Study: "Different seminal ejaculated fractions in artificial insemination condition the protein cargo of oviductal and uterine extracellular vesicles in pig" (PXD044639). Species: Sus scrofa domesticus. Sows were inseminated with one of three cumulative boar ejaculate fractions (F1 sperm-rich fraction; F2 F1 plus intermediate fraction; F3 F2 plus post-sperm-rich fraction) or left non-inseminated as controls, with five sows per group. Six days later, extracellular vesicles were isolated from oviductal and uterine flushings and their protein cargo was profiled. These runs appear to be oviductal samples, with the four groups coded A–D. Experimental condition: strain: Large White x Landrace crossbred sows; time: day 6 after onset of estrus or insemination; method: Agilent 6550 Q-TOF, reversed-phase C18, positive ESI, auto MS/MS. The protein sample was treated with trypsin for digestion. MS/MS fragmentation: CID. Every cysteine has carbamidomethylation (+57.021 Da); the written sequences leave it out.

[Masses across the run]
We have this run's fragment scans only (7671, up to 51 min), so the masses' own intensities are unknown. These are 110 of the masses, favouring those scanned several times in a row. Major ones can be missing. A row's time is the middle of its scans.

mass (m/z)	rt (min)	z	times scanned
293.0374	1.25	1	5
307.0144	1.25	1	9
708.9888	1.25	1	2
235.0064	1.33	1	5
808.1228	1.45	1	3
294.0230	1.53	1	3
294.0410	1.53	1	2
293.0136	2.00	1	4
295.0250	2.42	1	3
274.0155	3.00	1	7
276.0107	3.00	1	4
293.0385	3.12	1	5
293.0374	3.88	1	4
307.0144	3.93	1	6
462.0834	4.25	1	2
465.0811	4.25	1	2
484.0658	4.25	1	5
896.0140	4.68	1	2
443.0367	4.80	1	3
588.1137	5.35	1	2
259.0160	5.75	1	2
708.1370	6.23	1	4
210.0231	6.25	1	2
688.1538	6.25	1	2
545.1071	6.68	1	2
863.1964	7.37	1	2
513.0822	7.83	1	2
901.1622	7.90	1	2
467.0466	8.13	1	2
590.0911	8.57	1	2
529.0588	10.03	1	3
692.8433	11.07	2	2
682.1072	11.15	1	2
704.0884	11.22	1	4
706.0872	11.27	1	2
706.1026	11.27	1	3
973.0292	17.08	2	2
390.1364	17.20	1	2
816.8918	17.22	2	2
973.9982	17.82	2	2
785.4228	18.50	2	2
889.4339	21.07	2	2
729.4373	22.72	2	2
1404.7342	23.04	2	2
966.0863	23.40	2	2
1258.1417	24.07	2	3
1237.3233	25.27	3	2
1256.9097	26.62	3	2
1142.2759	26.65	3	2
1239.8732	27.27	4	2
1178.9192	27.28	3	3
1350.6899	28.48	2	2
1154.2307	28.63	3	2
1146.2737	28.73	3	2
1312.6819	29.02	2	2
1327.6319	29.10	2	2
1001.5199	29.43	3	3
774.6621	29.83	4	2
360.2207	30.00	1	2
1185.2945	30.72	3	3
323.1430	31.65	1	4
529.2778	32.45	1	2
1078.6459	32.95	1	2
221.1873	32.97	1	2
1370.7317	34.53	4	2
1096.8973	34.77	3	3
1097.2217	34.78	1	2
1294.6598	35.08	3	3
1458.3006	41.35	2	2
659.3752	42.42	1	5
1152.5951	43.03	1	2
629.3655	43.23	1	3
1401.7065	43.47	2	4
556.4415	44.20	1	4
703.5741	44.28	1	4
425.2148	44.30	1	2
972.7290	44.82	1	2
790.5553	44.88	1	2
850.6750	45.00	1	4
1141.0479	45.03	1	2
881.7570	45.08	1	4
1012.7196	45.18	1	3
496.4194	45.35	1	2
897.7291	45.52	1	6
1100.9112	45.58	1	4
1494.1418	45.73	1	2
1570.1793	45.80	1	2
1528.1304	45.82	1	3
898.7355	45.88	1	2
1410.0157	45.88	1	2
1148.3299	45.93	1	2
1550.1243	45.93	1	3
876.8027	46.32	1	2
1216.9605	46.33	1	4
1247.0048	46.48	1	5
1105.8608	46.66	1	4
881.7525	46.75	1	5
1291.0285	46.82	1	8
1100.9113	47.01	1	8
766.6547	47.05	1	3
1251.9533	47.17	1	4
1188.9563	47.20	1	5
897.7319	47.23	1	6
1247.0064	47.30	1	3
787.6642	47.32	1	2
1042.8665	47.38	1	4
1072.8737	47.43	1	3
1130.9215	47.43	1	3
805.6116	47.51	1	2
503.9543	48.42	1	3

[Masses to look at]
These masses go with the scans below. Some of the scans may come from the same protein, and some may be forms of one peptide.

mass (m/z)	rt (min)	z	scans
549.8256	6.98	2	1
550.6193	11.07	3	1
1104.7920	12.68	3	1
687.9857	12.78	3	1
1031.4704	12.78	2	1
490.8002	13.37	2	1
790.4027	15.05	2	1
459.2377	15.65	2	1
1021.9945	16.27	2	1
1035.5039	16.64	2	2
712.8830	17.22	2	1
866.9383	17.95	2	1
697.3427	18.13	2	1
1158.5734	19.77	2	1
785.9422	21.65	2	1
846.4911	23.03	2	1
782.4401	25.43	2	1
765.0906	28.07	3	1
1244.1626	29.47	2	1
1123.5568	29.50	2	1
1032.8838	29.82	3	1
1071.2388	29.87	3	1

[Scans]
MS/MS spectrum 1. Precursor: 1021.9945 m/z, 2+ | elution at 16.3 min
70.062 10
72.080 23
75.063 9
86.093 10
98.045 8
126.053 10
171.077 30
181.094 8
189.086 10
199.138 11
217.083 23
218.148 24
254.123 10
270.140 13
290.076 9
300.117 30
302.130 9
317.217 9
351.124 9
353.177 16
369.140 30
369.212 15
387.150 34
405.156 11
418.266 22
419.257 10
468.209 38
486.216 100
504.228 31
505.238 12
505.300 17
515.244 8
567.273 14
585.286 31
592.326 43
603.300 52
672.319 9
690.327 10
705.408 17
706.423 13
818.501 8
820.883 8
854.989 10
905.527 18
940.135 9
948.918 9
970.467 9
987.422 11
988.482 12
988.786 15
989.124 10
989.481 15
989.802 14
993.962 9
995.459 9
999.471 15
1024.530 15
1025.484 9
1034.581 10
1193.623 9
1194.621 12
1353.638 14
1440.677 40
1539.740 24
Labelled peaks:
imm. V 72.080
a(2) 189.086
b(2) 217.083
y(2) 218.148
b(3)-H2O 300.117
y(3) 317.217
b(4)-H2O 387.150
b(4) 405.156
y(4) 418.266
b(5)-H2O 486.216
b(5) 504.228
y(5) 505.300
b(6)-H2O 585.286
y(6) 592.326
b(6) 603.300
b(7)-H2O 672.319
b(7) 690.327
y(7) 705.408
y(8) 818.501
y(9) 905.527
y(11) 1193.623
y(11) iso1 1194.621
y(12) 1353.638
y(13) 1440.677
y(14) 1539.740
Peptide candidates:
1) DTTSVVSCCQSLLSSTVAK | almost certain, 99%
From: a variant or close relative of Sodium/nucleoside cotransporter (SLC28A3, A0A8D0MQS3)

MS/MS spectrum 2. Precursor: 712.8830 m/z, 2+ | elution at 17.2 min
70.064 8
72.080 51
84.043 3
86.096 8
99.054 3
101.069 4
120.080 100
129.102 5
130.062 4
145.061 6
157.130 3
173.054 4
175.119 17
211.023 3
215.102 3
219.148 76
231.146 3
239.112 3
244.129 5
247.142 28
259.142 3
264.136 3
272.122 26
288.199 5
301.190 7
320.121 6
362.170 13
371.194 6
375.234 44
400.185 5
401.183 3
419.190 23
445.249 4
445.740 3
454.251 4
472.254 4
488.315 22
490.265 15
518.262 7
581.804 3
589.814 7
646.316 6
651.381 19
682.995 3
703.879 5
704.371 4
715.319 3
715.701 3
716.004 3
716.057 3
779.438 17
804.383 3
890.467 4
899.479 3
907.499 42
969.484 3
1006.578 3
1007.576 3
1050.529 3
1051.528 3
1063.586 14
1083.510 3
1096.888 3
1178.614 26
Labelled peaks:
imm. V 72.080
imm. Q-NH3 84.043
imm. L/I 86.096
imm. Q 101.069
imm. F 120.080
int(DG-CO) 145.061
int(DG) 173.054
y(1) 175.119
int(VD) 215.102
a(2) 219.148
b(2) 247.142
int(VDG) 272.122
y(2) 288.199
b(3) 362.170
int(VDGV) 371.194
y(3) 375.234
b(4)-H2O 401.183
b(4) 419.190
y(7)-H2O 2+ 445.249
y(7)-NH3 2+ 445.740
y(7) 2+ 454.251
y(4) 488.315
a(5) 490.265
b(5) 518.262
y(10) 2+ 589.814
b(6) 646.316
y(5) 651.381
p-H2O 2+ 703.879
p-NH3 2+ 704.371
y(6) 779.438
y(7)-NH3 890.467
y(7) 907.499
y(8) 1006.578
y(8) iso1 1007.576
b(9) 1050.529
b(9) iso1 1051.528
y(9) 1063.586
y(10) 1178.614
Peptide candidates:
1) FVDGVQQYISIR | almost certain, 99%
From: Sodium/nucleoside cotransporter (SLC28A3, A0A8D0MQS3)

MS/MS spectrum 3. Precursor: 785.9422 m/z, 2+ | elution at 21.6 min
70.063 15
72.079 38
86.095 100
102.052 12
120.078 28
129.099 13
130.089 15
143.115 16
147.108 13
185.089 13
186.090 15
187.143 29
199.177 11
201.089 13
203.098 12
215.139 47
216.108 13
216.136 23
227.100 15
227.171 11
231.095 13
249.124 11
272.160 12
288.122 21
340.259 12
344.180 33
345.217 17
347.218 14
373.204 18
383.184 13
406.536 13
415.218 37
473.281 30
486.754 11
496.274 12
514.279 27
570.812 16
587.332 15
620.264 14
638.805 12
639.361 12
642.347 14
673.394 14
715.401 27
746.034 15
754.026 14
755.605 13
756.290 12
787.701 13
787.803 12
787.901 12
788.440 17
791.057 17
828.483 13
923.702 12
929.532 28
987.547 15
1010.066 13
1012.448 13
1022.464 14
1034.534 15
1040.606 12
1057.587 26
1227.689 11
Labelled peaks:
imm. V 72.079
imm. L/I 86.095
a(2) 187.143
b(2) 215.139
b(3) 344.180
y(3) 345.217
b(4) 415.218
y(4) 473.281
b(5)-H2O 496.274
b(5) 514.279
b(6) 642.347
y(6) 715.401
y(7) 828.483
y(8) 929.532
y(9) 1057.587
y(11) 1227.689
Peptide candidates:
1) TLEAVQTLLEQGLR | almost certain, 99%
From: Fatty acid synthase (A0A4X1U8L3)

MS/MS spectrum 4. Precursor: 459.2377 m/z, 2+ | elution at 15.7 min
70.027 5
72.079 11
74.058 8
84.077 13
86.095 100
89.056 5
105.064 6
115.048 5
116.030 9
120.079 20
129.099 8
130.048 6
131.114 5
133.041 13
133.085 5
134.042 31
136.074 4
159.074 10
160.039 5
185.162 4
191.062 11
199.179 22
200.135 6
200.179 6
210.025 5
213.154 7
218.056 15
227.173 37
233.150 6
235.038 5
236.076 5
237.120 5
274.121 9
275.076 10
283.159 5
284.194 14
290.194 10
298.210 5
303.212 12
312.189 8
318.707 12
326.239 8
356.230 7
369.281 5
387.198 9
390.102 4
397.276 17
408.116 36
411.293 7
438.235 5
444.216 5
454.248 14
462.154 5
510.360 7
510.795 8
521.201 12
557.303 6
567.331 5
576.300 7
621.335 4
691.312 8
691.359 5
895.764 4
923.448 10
Labelled peaks:
imm. V 72.079
imm. L/I 86.095
imm. C(cam) 133.041
y(1) 134.042
y(2) 191.062
a(2) 199.179
b(2) 227.173
int(LVA) 284.194
b(3) 326.239
a(4) 369.281
y(4)-H2O 390.102
b(4) 397.276
y(4) 408.116
b(5) 510.360
y(5) 521.201
y(7) 691.312
Peptide candidates:
1) ILVALCGGD | highly likely, 95%
From: Annexin A1 (ANXA1, P19619)

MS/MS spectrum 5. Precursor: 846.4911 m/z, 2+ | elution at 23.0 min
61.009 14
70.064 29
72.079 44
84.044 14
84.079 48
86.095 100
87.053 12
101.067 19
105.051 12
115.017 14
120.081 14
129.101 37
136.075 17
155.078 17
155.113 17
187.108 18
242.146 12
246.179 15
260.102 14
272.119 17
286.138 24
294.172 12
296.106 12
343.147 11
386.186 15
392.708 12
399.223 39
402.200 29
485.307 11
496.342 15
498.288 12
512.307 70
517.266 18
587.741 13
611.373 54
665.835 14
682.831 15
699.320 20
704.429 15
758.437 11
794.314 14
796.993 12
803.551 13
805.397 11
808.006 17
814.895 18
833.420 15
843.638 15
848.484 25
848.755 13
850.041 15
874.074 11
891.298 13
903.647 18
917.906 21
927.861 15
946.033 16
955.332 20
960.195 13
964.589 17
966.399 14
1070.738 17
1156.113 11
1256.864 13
Labelled peaks:
imm. V 72.079
imm. L/I 86.095
imm. F 120.081
b(4) 402.200
y(6) 704.429
y(8) 964.589
Peptide candidates:
1) KGTDLNVFITILTTR | about even, 60%
From: Annexin A1 (ANXA1, P19619), if the peptide is right

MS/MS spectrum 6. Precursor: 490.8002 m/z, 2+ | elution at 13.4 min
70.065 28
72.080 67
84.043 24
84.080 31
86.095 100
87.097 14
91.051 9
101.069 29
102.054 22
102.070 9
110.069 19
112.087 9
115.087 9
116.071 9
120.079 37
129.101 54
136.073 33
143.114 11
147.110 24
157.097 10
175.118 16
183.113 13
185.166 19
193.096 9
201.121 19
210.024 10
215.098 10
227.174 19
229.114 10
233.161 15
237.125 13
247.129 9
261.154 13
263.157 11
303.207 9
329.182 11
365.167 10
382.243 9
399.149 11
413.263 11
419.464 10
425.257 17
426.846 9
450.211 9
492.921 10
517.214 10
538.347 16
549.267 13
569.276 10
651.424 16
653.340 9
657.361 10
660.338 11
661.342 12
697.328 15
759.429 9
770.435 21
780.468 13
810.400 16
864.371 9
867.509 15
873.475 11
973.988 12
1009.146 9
Labelled peaks:
imm. E-H2O 84.043
imm. L/I 86.095
imm. E 102.054
imm. H 110.069
imm. R-NH3 112.087
y(1) 175.118
b(2)-H2O 183.113
b(2) 201.121
y(3) 425.257
y(4) 538.347
y(5) 651.424
y(6) 780.468
y(7) 867.509
Peptide candidates:
1) LSELIHLR | almost certain, 99%
From: Sodium/nucleoside cotransporter (SLC28A3, A0A8D0MQS3)

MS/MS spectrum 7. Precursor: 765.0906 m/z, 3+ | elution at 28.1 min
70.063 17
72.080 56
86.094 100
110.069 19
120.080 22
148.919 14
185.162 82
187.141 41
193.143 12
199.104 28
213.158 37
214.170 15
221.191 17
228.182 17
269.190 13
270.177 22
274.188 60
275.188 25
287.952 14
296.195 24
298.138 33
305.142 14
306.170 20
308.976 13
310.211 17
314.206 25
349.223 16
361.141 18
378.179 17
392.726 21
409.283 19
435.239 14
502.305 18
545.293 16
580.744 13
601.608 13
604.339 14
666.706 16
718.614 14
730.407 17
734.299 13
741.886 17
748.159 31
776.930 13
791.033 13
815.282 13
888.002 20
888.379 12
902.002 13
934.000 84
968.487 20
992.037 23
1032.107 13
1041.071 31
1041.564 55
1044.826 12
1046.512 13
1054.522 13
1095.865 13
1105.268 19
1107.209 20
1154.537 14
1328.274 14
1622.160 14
Labelled peaks:
imm. P 70.063
imm. V 72.080
imm. L/I 86.094
imm. H 110.069
imm. F 120.080
a(2) 185.162
b(2) 213.158
y(2) 274.188
b(3)-H2O 296.195
int(PEA) 298.138
b(3) 314.206
b(4)-H2O 409.283
y(4) 502.305
y(6) 730.407
y(13)-NH3 2+ 776.930
y(16) 2+ 934.000
y(18) 2+ 1041.071
y(18) 2+ iso1 1041.564
Peptide candidates:
1) LVTLPEAVHFLTEIEVLDVR | highly likely, 90%
From: Leucine-rich repeat flightless-interacting protein 1 (FLII, A0A0B8RTP4)

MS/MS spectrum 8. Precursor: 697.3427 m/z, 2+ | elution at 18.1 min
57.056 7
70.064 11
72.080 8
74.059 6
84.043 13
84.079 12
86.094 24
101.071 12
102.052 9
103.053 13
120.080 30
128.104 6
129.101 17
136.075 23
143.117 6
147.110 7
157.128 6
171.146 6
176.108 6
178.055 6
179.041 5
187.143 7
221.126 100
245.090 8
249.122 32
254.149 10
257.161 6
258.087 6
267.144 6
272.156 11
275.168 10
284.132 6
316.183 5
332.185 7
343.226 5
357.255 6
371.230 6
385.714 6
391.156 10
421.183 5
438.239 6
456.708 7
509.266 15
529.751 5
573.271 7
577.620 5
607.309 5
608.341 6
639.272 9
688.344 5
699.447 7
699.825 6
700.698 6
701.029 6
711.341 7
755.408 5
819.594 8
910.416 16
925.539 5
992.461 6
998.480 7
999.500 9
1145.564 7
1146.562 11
Labelled peaks:
imm. V 72.080
a(1) 74.059
imm. E-H2O 84.043
imm. Q 101.071
imm. F 120.080
y(1)-H2O 129.101
imm. Y 136.075
y(1) 147.110
a(2) 221.126
b(2) 249.122
y(2)-H2O 257.161
y(2) 275.168
int(FNE) 391.156
y(3) 438.239
y(4) 509.266
y(9) 2+ 573.271
y(5) 608.341
b(5) 639.272
p-H2O 2+ 688.344
y(6) 755.408
y(8) 998.480
y(9) 1145.564
Peptide candidates:
1) TFFNEFVAYQK | almost certain, 99%
From: Sodium/nucleoside cotransporter (SLC28A3, A0A8D0MQS3)

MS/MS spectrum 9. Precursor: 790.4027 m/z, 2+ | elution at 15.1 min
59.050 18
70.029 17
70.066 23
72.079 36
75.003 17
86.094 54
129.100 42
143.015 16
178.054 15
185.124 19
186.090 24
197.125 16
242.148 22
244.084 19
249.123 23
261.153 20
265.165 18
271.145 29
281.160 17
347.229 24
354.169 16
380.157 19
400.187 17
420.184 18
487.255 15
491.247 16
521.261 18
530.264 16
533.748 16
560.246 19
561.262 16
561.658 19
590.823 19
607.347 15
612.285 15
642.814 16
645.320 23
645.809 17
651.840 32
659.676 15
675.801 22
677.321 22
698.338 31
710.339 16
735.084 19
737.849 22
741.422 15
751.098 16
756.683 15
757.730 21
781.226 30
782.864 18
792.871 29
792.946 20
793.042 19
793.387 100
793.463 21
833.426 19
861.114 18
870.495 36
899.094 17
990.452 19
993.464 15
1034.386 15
Labelled peaks:
imm. P 70.066
imm. V 72.079
imm. L/I 86.094
b(5) 400.187
y(12) 2+ 590.823
b(9) 710.339
y(8) 870.495
b(12) 993.464
Peptide candidates:
1) GADGVGPGVPGEVEIVK | about even, 60%
From: Mitogen-activated protein kinase 3 (A0A4X1U507), if the peptide is right

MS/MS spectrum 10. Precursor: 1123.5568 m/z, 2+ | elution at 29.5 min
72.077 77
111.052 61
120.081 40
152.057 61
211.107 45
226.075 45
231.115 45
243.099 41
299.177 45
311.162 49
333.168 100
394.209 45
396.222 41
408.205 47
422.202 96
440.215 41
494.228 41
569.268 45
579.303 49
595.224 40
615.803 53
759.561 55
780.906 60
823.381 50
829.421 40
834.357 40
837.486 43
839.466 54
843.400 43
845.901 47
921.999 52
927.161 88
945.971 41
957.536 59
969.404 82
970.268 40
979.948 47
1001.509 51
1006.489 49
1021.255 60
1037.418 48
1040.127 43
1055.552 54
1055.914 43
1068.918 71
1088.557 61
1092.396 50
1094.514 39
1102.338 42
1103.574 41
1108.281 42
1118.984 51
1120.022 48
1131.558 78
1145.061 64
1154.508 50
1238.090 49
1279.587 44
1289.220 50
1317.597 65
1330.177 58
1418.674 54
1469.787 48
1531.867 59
Labelled peaks:
imm. F 120.081
b(2) 211.107
b(4)-H2O 422.202
b(4) 440.215
b(5)-H2O 569.268
y(5) 579.303
b(7) 829.421
y(7) 839.466
y(17)-NH3 2+ 945.971
b(11) 1279.587
Peptide candidates:
1) [Gln->pyro-Glu]-QVQTFLEYTDAGALFVFGEK | highly likely, 90%
From: Sodium/nucleoside cotransporter (SLC28A3, A0A8D0MQS3)

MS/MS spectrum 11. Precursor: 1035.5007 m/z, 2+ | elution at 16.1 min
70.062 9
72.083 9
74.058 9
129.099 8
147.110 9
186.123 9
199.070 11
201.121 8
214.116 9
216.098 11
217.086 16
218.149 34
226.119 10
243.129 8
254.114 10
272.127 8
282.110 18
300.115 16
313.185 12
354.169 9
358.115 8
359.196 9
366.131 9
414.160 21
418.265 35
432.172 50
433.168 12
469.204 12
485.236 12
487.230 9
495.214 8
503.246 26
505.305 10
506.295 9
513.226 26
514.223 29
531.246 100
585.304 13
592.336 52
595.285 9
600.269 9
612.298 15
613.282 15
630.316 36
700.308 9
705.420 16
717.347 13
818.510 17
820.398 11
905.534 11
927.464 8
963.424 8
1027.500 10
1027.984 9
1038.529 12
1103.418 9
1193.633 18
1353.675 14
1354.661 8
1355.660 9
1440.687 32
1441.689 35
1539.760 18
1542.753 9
Labelled peaks:
imm. V 72.083
y(1) 147.110
b(2)-H2O 199.070
y(2)-NH3 201.121
int(TN) 216.098
b(2) 217.086
y(2) 218.149
b(3)-H2O 300.115
int(STVA) 359.196
b(4)-H2O 414.160
y(4) 418.265
b(4) 432.172
y(5) 505.305
b(5)-H2O 513.226
b(5)-NH3 514.223
b(5) 531.246
y(6) 592.336
b(6)-H2O 612.298
b(6)-NH3 613.282
b(6) 630.316
b(7)-NH3 700.308
y(7) 705.420
b(7) 717.347
y(8) 818.510
y(9) 905.534
y(17) 2+ 927.464
y(11) 1193.633
y(12) 1353.675
y(13) 1440.687
y(13) iso1 1441.689
y(14) 1539.760
Peptide candidates:
1) DTTNVVSCCQSLLSSTVAK | almost certain, 99%
From: Sodium/nucleoside cotransporter (SLC28A3, A0A8D0MQS3)

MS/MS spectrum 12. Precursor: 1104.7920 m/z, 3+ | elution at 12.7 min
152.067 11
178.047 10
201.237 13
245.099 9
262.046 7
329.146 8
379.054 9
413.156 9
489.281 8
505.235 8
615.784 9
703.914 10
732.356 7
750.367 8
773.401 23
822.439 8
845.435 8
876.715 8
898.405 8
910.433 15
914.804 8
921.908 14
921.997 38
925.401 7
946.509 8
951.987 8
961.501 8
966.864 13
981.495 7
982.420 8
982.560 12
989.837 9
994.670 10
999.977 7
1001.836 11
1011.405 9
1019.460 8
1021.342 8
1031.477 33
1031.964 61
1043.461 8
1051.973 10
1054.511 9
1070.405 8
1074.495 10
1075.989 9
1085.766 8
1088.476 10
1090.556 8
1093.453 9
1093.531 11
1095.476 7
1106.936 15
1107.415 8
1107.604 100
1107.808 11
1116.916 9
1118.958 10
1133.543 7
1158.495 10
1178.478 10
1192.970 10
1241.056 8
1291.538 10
Labelled peaks:
y(4) 489.281
y(18) 2+ 1019.460
Peptide candidates:
1) DEGCRNPGFQNDEICVESQNTSGNDNSLR | about even, 60%
From: Sodium/nucleoside cotransporter (SLC28A3, A0A8D0MQS3), if the peptide is right

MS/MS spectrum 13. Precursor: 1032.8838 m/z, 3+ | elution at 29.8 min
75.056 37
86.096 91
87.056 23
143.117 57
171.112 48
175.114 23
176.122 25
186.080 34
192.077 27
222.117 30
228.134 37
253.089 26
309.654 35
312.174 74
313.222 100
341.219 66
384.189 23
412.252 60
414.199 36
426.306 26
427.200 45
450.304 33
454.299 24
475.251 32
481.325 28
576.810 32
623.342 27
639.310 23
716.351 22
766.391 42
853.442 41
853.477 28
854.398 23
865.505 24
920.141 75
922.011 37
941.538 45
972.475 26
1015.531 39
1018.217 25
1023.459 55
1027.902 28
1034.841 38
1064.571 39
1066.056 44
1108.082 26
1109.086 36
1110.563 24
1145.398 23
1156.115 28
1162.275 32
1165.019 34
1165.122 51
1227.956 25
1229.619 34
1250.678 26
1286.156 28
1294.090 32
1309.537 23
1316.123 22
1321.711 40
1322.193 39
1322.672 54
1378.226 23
Labelled peaks:
imm. L/I 86.096
a(2) 143.117
b(2) 171.112
b(3) 228.134
y(2) 312.174
a(4) 313.222
b(4) 341.219
int(ILAN) 412.252
a(5) 426.306
y(3) 427.200
b(5) 454.299
y(8)-H2O 2+ 475.251
y(7) 854.398
y(20) 2+ 1064.571
y(21) 2+ 1108.082
y(22)-NH3 2+ 1156.115
y(11) 1250.678
y(24) 2+ 1286.156
y(12) 1321.711
y(26) 2+ 1378.226
Peptide candidates:
1) IGGILANELSVDEAALHAAVIAINEAIDHR isolated at M+1 | highly likely, 85%
From: Ras GTPase-activating-like protein IQGAP1 (ZNF774, A0A8D1QUC7)

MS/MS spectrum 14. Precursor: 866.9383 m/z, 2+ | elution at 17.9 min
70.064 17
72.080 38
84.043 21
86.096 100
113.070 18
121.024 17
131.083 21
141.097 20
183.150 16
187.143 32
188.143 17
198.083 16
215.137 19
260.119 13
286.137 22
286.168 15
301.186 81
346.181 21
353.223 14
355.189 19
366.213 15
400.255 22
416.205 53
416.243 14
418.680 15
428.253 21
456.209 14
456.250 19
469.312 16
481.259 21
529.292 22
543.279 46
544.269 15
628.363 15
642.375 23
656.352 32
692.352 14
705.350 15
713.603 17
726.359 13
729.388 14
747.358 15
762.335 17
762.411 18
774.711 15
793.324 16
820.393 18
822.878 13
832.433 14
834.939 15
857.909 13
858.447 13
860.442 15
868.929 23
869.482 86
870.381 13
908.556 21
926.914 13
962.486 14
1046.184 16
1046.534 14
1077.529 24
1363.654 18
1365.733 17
Labelled peaks:
imm. L/I 86.096
b(4)-H2O 353.223
a(5) 400.255
b(5) 428.253
b(6) 543.279
b(7) 656.352
y(7) 762.335
y(10) 1077.529
Peptide candidates:
1) LGISGDITLTSASHTM[Oxidation]I | highly likely, 85%
From: Galectin (A0A8D1CPB2)

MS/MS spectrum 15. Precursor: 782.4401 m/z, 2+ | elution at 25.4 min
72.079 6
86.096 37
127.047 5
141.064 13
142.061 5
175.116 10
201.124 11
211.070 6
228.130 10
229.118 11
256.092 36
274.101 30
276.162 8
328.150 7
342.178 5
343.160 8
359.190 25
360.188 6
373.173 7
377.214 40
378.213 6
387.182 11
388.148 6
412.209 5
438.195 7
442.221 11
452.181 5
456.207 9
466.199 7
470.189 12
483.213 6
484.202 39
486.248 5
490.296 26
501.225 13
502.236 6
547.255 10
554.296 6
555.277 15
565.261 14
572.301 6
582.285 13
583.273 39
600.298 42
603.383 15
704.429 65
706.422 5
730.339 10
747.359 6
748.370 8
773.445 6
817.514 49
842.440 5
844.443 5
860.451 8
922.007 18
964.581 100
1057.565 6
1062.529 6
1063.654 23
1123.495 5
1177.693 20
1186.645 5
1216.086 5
Labelled peaks:
imm. V 72.079
imm. L/I 86.096
b(2)-H2O 141.064
y(1) 175.116
int(DL-CO) 201.124
int(DL) 229.118
b(3)-H2O 256.092
b(3) 274.101
y(2) 276.162
int(DLN) 343.160
a(4) 359.190
y(3)-NH3 360.188
y(3) 377.214
b(4) 387.182
b(5)-H2O 483.213
b(5)-NH3 484.202
y(4) 490.296
b(5) 501.225
a(6) 572.301
b(6)-H2O 582.285
b(6)-NH3 583.273
b(6) 600.298
y(5) 603.383
y(6) 704.429
b(7)-NH3 730.339
b(7) 747.359
p-H2O 2+ 773.445
y(7) 817.514
b(8)-H2O 842.440
b(8) 860.451
y(8) 964.581
b(10)-NH3 1057.565
y(9) 1063.654
y(10) 1177.693
Peptide candidates:
1) GTDLNVFITILTTR | almost certain, 99%
From: Annexin A1 (ANXA1, P19619)

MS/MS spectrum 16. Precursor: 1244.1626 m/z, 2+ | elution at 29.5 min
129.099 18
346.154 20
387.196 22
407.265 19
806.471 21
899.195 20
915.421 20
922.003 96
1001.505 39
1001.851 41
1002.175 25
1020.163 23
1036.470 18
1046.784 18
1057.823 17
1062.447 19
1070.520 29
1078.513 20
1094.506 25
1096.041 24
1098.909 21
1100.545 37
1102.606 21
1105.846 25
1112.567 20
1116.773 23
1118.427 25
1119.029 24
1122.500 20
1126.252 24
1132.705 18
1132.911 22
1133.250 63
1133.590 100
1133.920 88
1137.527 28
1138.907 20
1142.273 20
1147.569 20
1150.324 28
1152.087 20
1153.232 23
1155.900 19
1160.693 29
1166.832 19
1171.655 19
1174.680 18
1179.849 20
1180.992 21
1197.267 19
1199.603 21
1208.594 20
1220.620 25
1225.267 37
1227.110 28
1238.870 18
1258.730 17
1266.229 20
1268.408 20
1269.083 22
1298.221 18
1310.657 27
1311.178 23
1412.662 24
Labelled peaks:
y(3) 407.265
y(8) 806.471
b(11) 1112.567
Peptide candidates:
1) VNMIAALANVDQALEQGSALALFK | about even, 60%
From: Ras GTPase-activating-like protein IQGAP1 (ZNF774, A0A8D1QUC7), if the peptide is right

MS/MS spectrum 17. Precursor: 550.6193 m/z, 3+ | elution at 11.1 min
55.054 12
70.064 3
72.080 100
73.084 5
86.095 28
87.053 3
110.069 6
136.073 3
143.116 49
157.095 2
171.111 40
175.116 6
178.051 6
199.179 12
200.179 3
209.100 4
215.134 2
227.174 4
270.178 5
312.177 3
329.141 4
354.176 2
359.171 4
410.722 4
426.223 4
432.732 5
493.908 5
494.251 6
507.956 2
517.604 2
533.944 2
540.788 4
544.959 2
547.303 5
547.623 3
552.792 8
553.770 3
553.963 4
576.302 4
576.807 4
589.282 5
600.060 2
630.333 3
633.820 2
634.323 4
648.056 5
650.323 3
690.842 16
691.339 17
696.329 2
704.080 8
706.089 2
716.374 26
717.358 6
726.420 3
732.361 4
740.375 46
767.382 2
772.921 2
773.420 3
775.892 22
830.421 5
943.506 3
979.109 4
Labelled peaks:
imm. V 72.080
imm. V iso1 73.084
imm. L/I 86.095
imm. H 110.069
imm. Y 136.073
a(2) 143.116
b(2) 171.111
y(1) 175.116
int(LL-CO) 199.179
int(LL) 227.174
b(3) 270.178
y(2) 312.177
b(7) 2+ 354.176
y(5) 2+ 359.171
b(8) 2+ 410.722
y(3) 426.223
y(8) 2+ 540.788
y(9) 2+ 576.302
y(9) 2+ iso1 576.807
y(4) 589.282
y(10) 2+ 633.820
y(11) 2+ 690.842
y(11) 2+ iso1 691.339
y(12) 2+ 740.375
y(13)-NH3 2+ 767.382
y(13) 2+ 775.892
y(6) 830.421
y(7) 943.506
Peptide candidates:
1) VAVNDAHLLQYNHR | almost certain, 99%
From: Galectin (A0A8D1CPB2)

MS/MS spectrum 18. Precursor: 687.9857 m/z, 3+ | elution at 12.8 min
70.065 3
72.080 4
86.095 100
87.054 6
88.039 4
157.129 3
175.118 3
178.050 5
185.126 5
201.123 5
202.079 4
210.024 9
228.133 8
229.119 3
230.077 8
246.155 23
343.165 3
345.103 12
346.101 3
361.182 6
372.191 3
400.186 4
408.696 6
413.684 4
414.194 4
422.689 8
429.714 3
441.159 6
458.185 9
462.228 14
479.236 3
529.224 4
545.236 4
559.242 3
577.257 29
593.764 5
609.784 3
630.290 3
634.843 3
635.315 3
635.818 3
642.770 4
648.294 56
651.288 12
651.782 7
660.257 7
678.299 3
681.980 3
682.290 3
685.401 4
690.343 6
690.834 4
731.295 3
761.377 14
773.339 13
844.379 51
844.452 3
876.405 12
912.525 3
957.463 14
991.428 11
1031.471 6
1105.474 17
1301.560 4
Labelled peaks:
imm. L/I 86.095
imm. N 87.054
imm. D 88.039
y(1) 175.118
int(LA) 185.126
int(DL-CO) 201.123
int(IN) 228.133
int(DL) 229.119
int(ND) 230.077
y(2) 246.155
int(NDD) 345.103
y(3) 361.182
y(7)-H2O 2+ 372.191
b(8)-H2O 2+ 413.684
int(AIND) 414.194
b(8) 2+ 422.689
int(INDD) 458.185
y(4) 462.228
b(9) 2+ 479.236
b(5) 545.236
y(5)-H2O 559.242
y(5) 577.257
b(11) 2+ 593.764
y(11) 2+ 609.784
y(6)-H2O 630.290
b(12)-NH3 2+ 642.770
y(6) 648.294
b(12) 2+ 651.288
b(6) 660.257
p-H2O 3+ 681.980
y(7) 761.377
b(7) 773.339
b(8) 844.379
y(8) 876.405
b(9) 957.463
y(9) 991.428
p 2+ 1031.471
y(10) 1105.474
b(12) 1301.560
Peptide candidates:
1) GDRSEDLAINDDLADTDAR | almost certain, 99%
From: Annexin A1 (ANXA1, P19619)

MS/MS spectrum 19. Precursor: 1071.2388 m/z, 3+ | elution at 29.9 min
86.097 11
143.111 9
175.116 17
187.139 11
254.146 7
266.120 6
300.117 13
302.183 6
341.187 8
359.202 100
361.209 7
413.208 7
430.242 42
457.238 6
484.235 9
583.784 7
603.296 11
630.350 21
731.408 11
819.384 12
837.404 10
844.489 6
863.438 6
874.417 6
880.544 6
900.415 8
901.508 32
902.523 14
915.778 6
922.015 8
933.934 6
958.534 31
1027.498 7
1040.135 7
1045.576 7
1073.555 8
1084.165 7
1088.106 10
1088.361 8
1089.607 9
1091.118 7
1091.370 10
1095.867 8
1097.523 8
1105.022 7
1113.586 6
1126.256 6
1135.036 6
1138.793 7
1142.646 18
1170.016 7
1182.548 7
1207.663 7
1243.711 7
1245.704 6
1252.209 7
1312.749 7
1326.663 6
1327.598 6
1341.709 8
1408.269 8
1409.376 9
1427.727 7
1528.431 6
Labelled peaks:
imm. L/I 86.097
y(1) 175.116
b(3)-H2O 300.117
y(3)-H2O 341.187
y(3) 359.202
b(4)-H2O 413.208
y(4) 430.242
b(5)-H2O 484.235
b(6) 603.296
y(6) 630.350
y(7) 731.408
b(8)-H2O 819.384
b(8) 837.404
y(8) 844.489
y(9) 901.508
y(10) 958.534
y(12) 1142.646
y(14) 1312.749
Peptide candidates:
1) SETIATYALCSFANIGSLGIAIGGLTSIAPSR | highly likely, 90%
From: Sodium/nucleoside cotransporter (SLC28A3, A0A8D0MQS3)

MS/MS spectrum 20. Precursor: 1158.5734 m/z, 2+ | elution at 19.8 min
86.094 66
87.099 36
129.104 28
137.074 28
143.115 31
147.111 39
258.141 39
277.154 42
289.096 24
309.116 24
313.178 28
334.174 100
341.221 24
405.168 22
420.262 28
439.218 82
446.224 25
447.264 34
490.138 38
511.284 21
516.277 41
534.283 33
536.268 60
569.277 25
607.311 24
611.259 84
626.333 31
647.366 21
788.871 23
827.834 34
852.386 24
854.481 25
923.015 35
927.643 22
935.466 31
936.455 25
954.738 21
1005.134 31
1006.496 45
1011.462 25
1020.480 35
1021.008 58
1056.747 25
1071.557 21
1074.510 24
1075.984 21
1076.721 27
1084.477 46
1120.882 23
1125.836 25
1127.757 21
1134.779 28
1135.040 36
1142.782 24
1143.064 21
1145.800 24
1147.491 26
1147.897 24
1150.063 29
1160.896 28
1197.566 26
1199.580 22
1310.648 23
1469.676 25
Labelled peaks:
imm. L/I 86.094
y(1) 147.111
y(2)-H2O 258.141
b(2) 277.154
int(CQ) 289.096
b(3) 334.174
y(3) 439.218
b(4) 447.264
b(5)-H2O 516.277
b(5) 534.283
y(5) 611.259
b(6) 647.366
b(8) 935.466
b(9) 1006.496
b(18) 2+ 1021.008
y(9) 1084.477
p-NH3 2+ 1150.063
y(10) 1197.566
y(11) 1310.648
Peptide candidates:
1) LYGISLCQAILDETKGDYEK | almost certain, 99%
From: Annexin A1 (ANXA1, P19619)

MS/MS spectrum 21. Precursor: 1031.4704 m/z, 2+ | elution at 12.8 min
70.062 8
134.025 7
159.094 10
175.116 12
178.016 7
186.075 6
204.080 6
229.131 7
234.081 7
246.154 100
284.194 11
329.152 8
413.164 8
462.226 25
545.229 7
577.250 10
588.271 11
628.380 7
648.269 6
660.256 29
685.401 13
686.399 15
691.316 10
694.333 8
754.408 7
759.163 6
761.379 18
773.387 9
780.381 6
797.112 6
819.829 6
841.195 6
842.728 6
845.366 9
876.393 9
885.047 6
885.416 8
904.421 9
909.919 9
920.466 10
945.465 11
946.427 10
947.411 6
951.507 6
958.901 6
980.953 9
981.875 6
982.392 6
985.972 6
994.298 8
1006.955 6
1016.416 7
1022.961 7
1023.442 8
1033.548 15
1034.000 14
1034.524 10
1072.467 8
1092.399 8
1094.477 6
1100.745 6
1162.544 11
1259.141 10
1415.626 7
Same neutral mass as scan 18, at another charge and at about the same time. Recurring here: scan 18's b(5), b(6), y(1), y(2), y(4), y(5), y(7) and y(8).
Labelled peaks:
y(1) 175.116
y(2)-NH3 229.131
y(2) 246.154
b(3) 329.152
y(4) 462.226
b(5) 545.229
y(5) 577.250
b(6) 660.256
y(7) 761.379
y(8) 876.393
p-NH3 2+ 1022.961
Peptide candidates:
1) GDRSEDLAINDDLADTDAR | almost certain, 99%
From: Annexin A1 (ANXA1, P19619)

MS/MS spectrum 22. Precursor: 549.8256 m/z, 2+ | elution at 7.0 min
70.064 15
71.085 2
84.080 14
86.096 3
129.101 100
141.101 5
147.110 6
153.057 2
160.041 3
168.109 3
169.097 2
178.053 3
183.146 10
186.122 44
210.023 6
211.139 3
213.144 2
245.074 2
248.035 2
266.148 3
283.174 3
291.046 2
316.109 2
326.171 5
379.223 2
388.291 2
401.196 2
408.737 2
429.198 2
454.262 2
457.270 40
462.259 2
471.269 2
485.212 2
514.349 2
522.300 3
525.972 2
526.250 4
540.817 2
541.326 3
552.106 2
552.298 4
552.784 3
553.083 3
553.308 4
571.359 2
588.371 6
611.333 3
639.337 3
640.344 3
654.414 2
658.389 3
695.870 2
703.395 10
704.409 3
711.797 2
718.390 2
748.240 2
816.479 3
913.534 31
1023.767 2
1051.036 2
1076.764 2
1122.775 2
Labelled peaks:
imm. P 70.064
imm. K-NH3 84.080
imm. L/I 86.096
y(1)-H2O 129.101
y(1) 147.110
b(2)-NH3 169.097
b(2) 186.122
int(DE) 245.074
b(3)-NH3 266.148
b(3) 283.174
int(PLD) 326.171
y(3) 388.291
y(7) 2+ 408.737
int(LDEA) 429.198
int(KPLD) 454.262
y(8) 2+ 457.270
int(PLDEA) 526.250
p-H2O 2+ 540.817
y(5) 588.371
y(6) 703.395
y(7) 816.479
y(8) 913.534
Peptide candidates:
1) GKPLDEALKK | almost certain, 99%
From: Annexin A1 (ANXA1, P19619)

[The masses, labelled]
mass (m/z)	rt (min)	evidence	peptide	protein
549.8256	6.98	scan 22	GKPLDEALKK	ANXA1
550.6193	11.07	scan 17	VAVNDAHLLQYNHR	Galectin (A0A8D1CPB2)
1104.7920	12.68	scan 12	DEGCRNPGFQNDEICVESQNTSGNDNSLR (uncertain)	SLC28A3, if the peptide is right
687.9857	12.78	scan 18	GDRSEDLAINDDLADTDAR	ANXA1
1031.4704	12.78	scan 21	GDRSEDLAINDDLADTDAR	ANXA1
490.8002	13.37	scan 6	LSELIHLR	SLC28A3
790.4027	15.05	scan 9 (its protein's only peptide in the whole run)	GADGVGPGVPGEVEIVK (uncertain)	Mitogen-activated protein kinase 3 (A0A4X1U507), if the peptide is right (rests on one peptide)
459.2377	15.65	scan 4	ILVALCGGD	ANXA1
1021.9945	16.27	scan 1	DTTSVVSCCQSLLSSTVAK	a variant or close relative of SLC28A3
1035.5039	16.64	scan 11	DTTNVVSCCQSLLSSTVAK	SLC28A3
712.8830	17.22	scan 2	FVDGVQQYISIR	SLC28A3
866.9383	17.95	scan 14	LGISGDITLTSASHTM[Oxidation]I	Galectin (A0A8D1CPB2)
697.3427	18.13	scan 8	TFFNEFVAYQK	SLC28A3
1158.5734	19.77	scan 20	LYGISLCQAILDETKGDYEK	ANXA1
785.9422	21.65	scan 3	TLEAVQTLLEQGLR	Fatty acid synthase (A0A4X1U8L3)
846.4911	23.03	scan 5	KGTDLNVFITILTTR (uncertain)	ANXA1, if the peptide is right
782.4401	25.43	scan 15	GTDLNVFITILTTR	ANXA1
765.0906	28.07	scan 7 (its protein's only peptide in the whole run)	LVTLPEAVHFLTEIEVLDVR	FLII (rests on one peptide)
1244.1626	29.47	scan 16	VNMIAALANVDQALEQGSALALFK (uncertain)	ZNF774, if the peptide is right
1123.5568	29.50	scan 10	[Gln->pyro-Glu]-QVQTFLEYTDAGALFVFGEK	SLC28A3
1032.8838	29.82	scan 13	IGGILANELSVDEAALHAAVIAINEAIDHR isolated at M+1	ZNF774
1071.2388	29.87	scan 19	SETIATYALCSFANIGSLGIAIGGLTSIAPSR	SLC28A3

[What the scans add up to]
- Scans 1, 2, 6, 8, 10, 11 and 19: 7 peptides of Sodium/nucleoside cotransporter (SLC28A3, A0A8D0MQS3) or of its close relatives. Scan 12 may belong here too.
- Scans 4, 15, 18, 20, 21 and 22: 5 peptides of Annexin A1 (ANXA1, P19619). These scans cover residues 89-98, 186-204, 215-228 and 318-346 of its 346 residues. Scan 5 may belong here too.
- Scans 14 and 17: 2 peptides of Galectin (A0A8D1CPB2). These scans cover residues 249-262 and 272-288 of its 288 residues.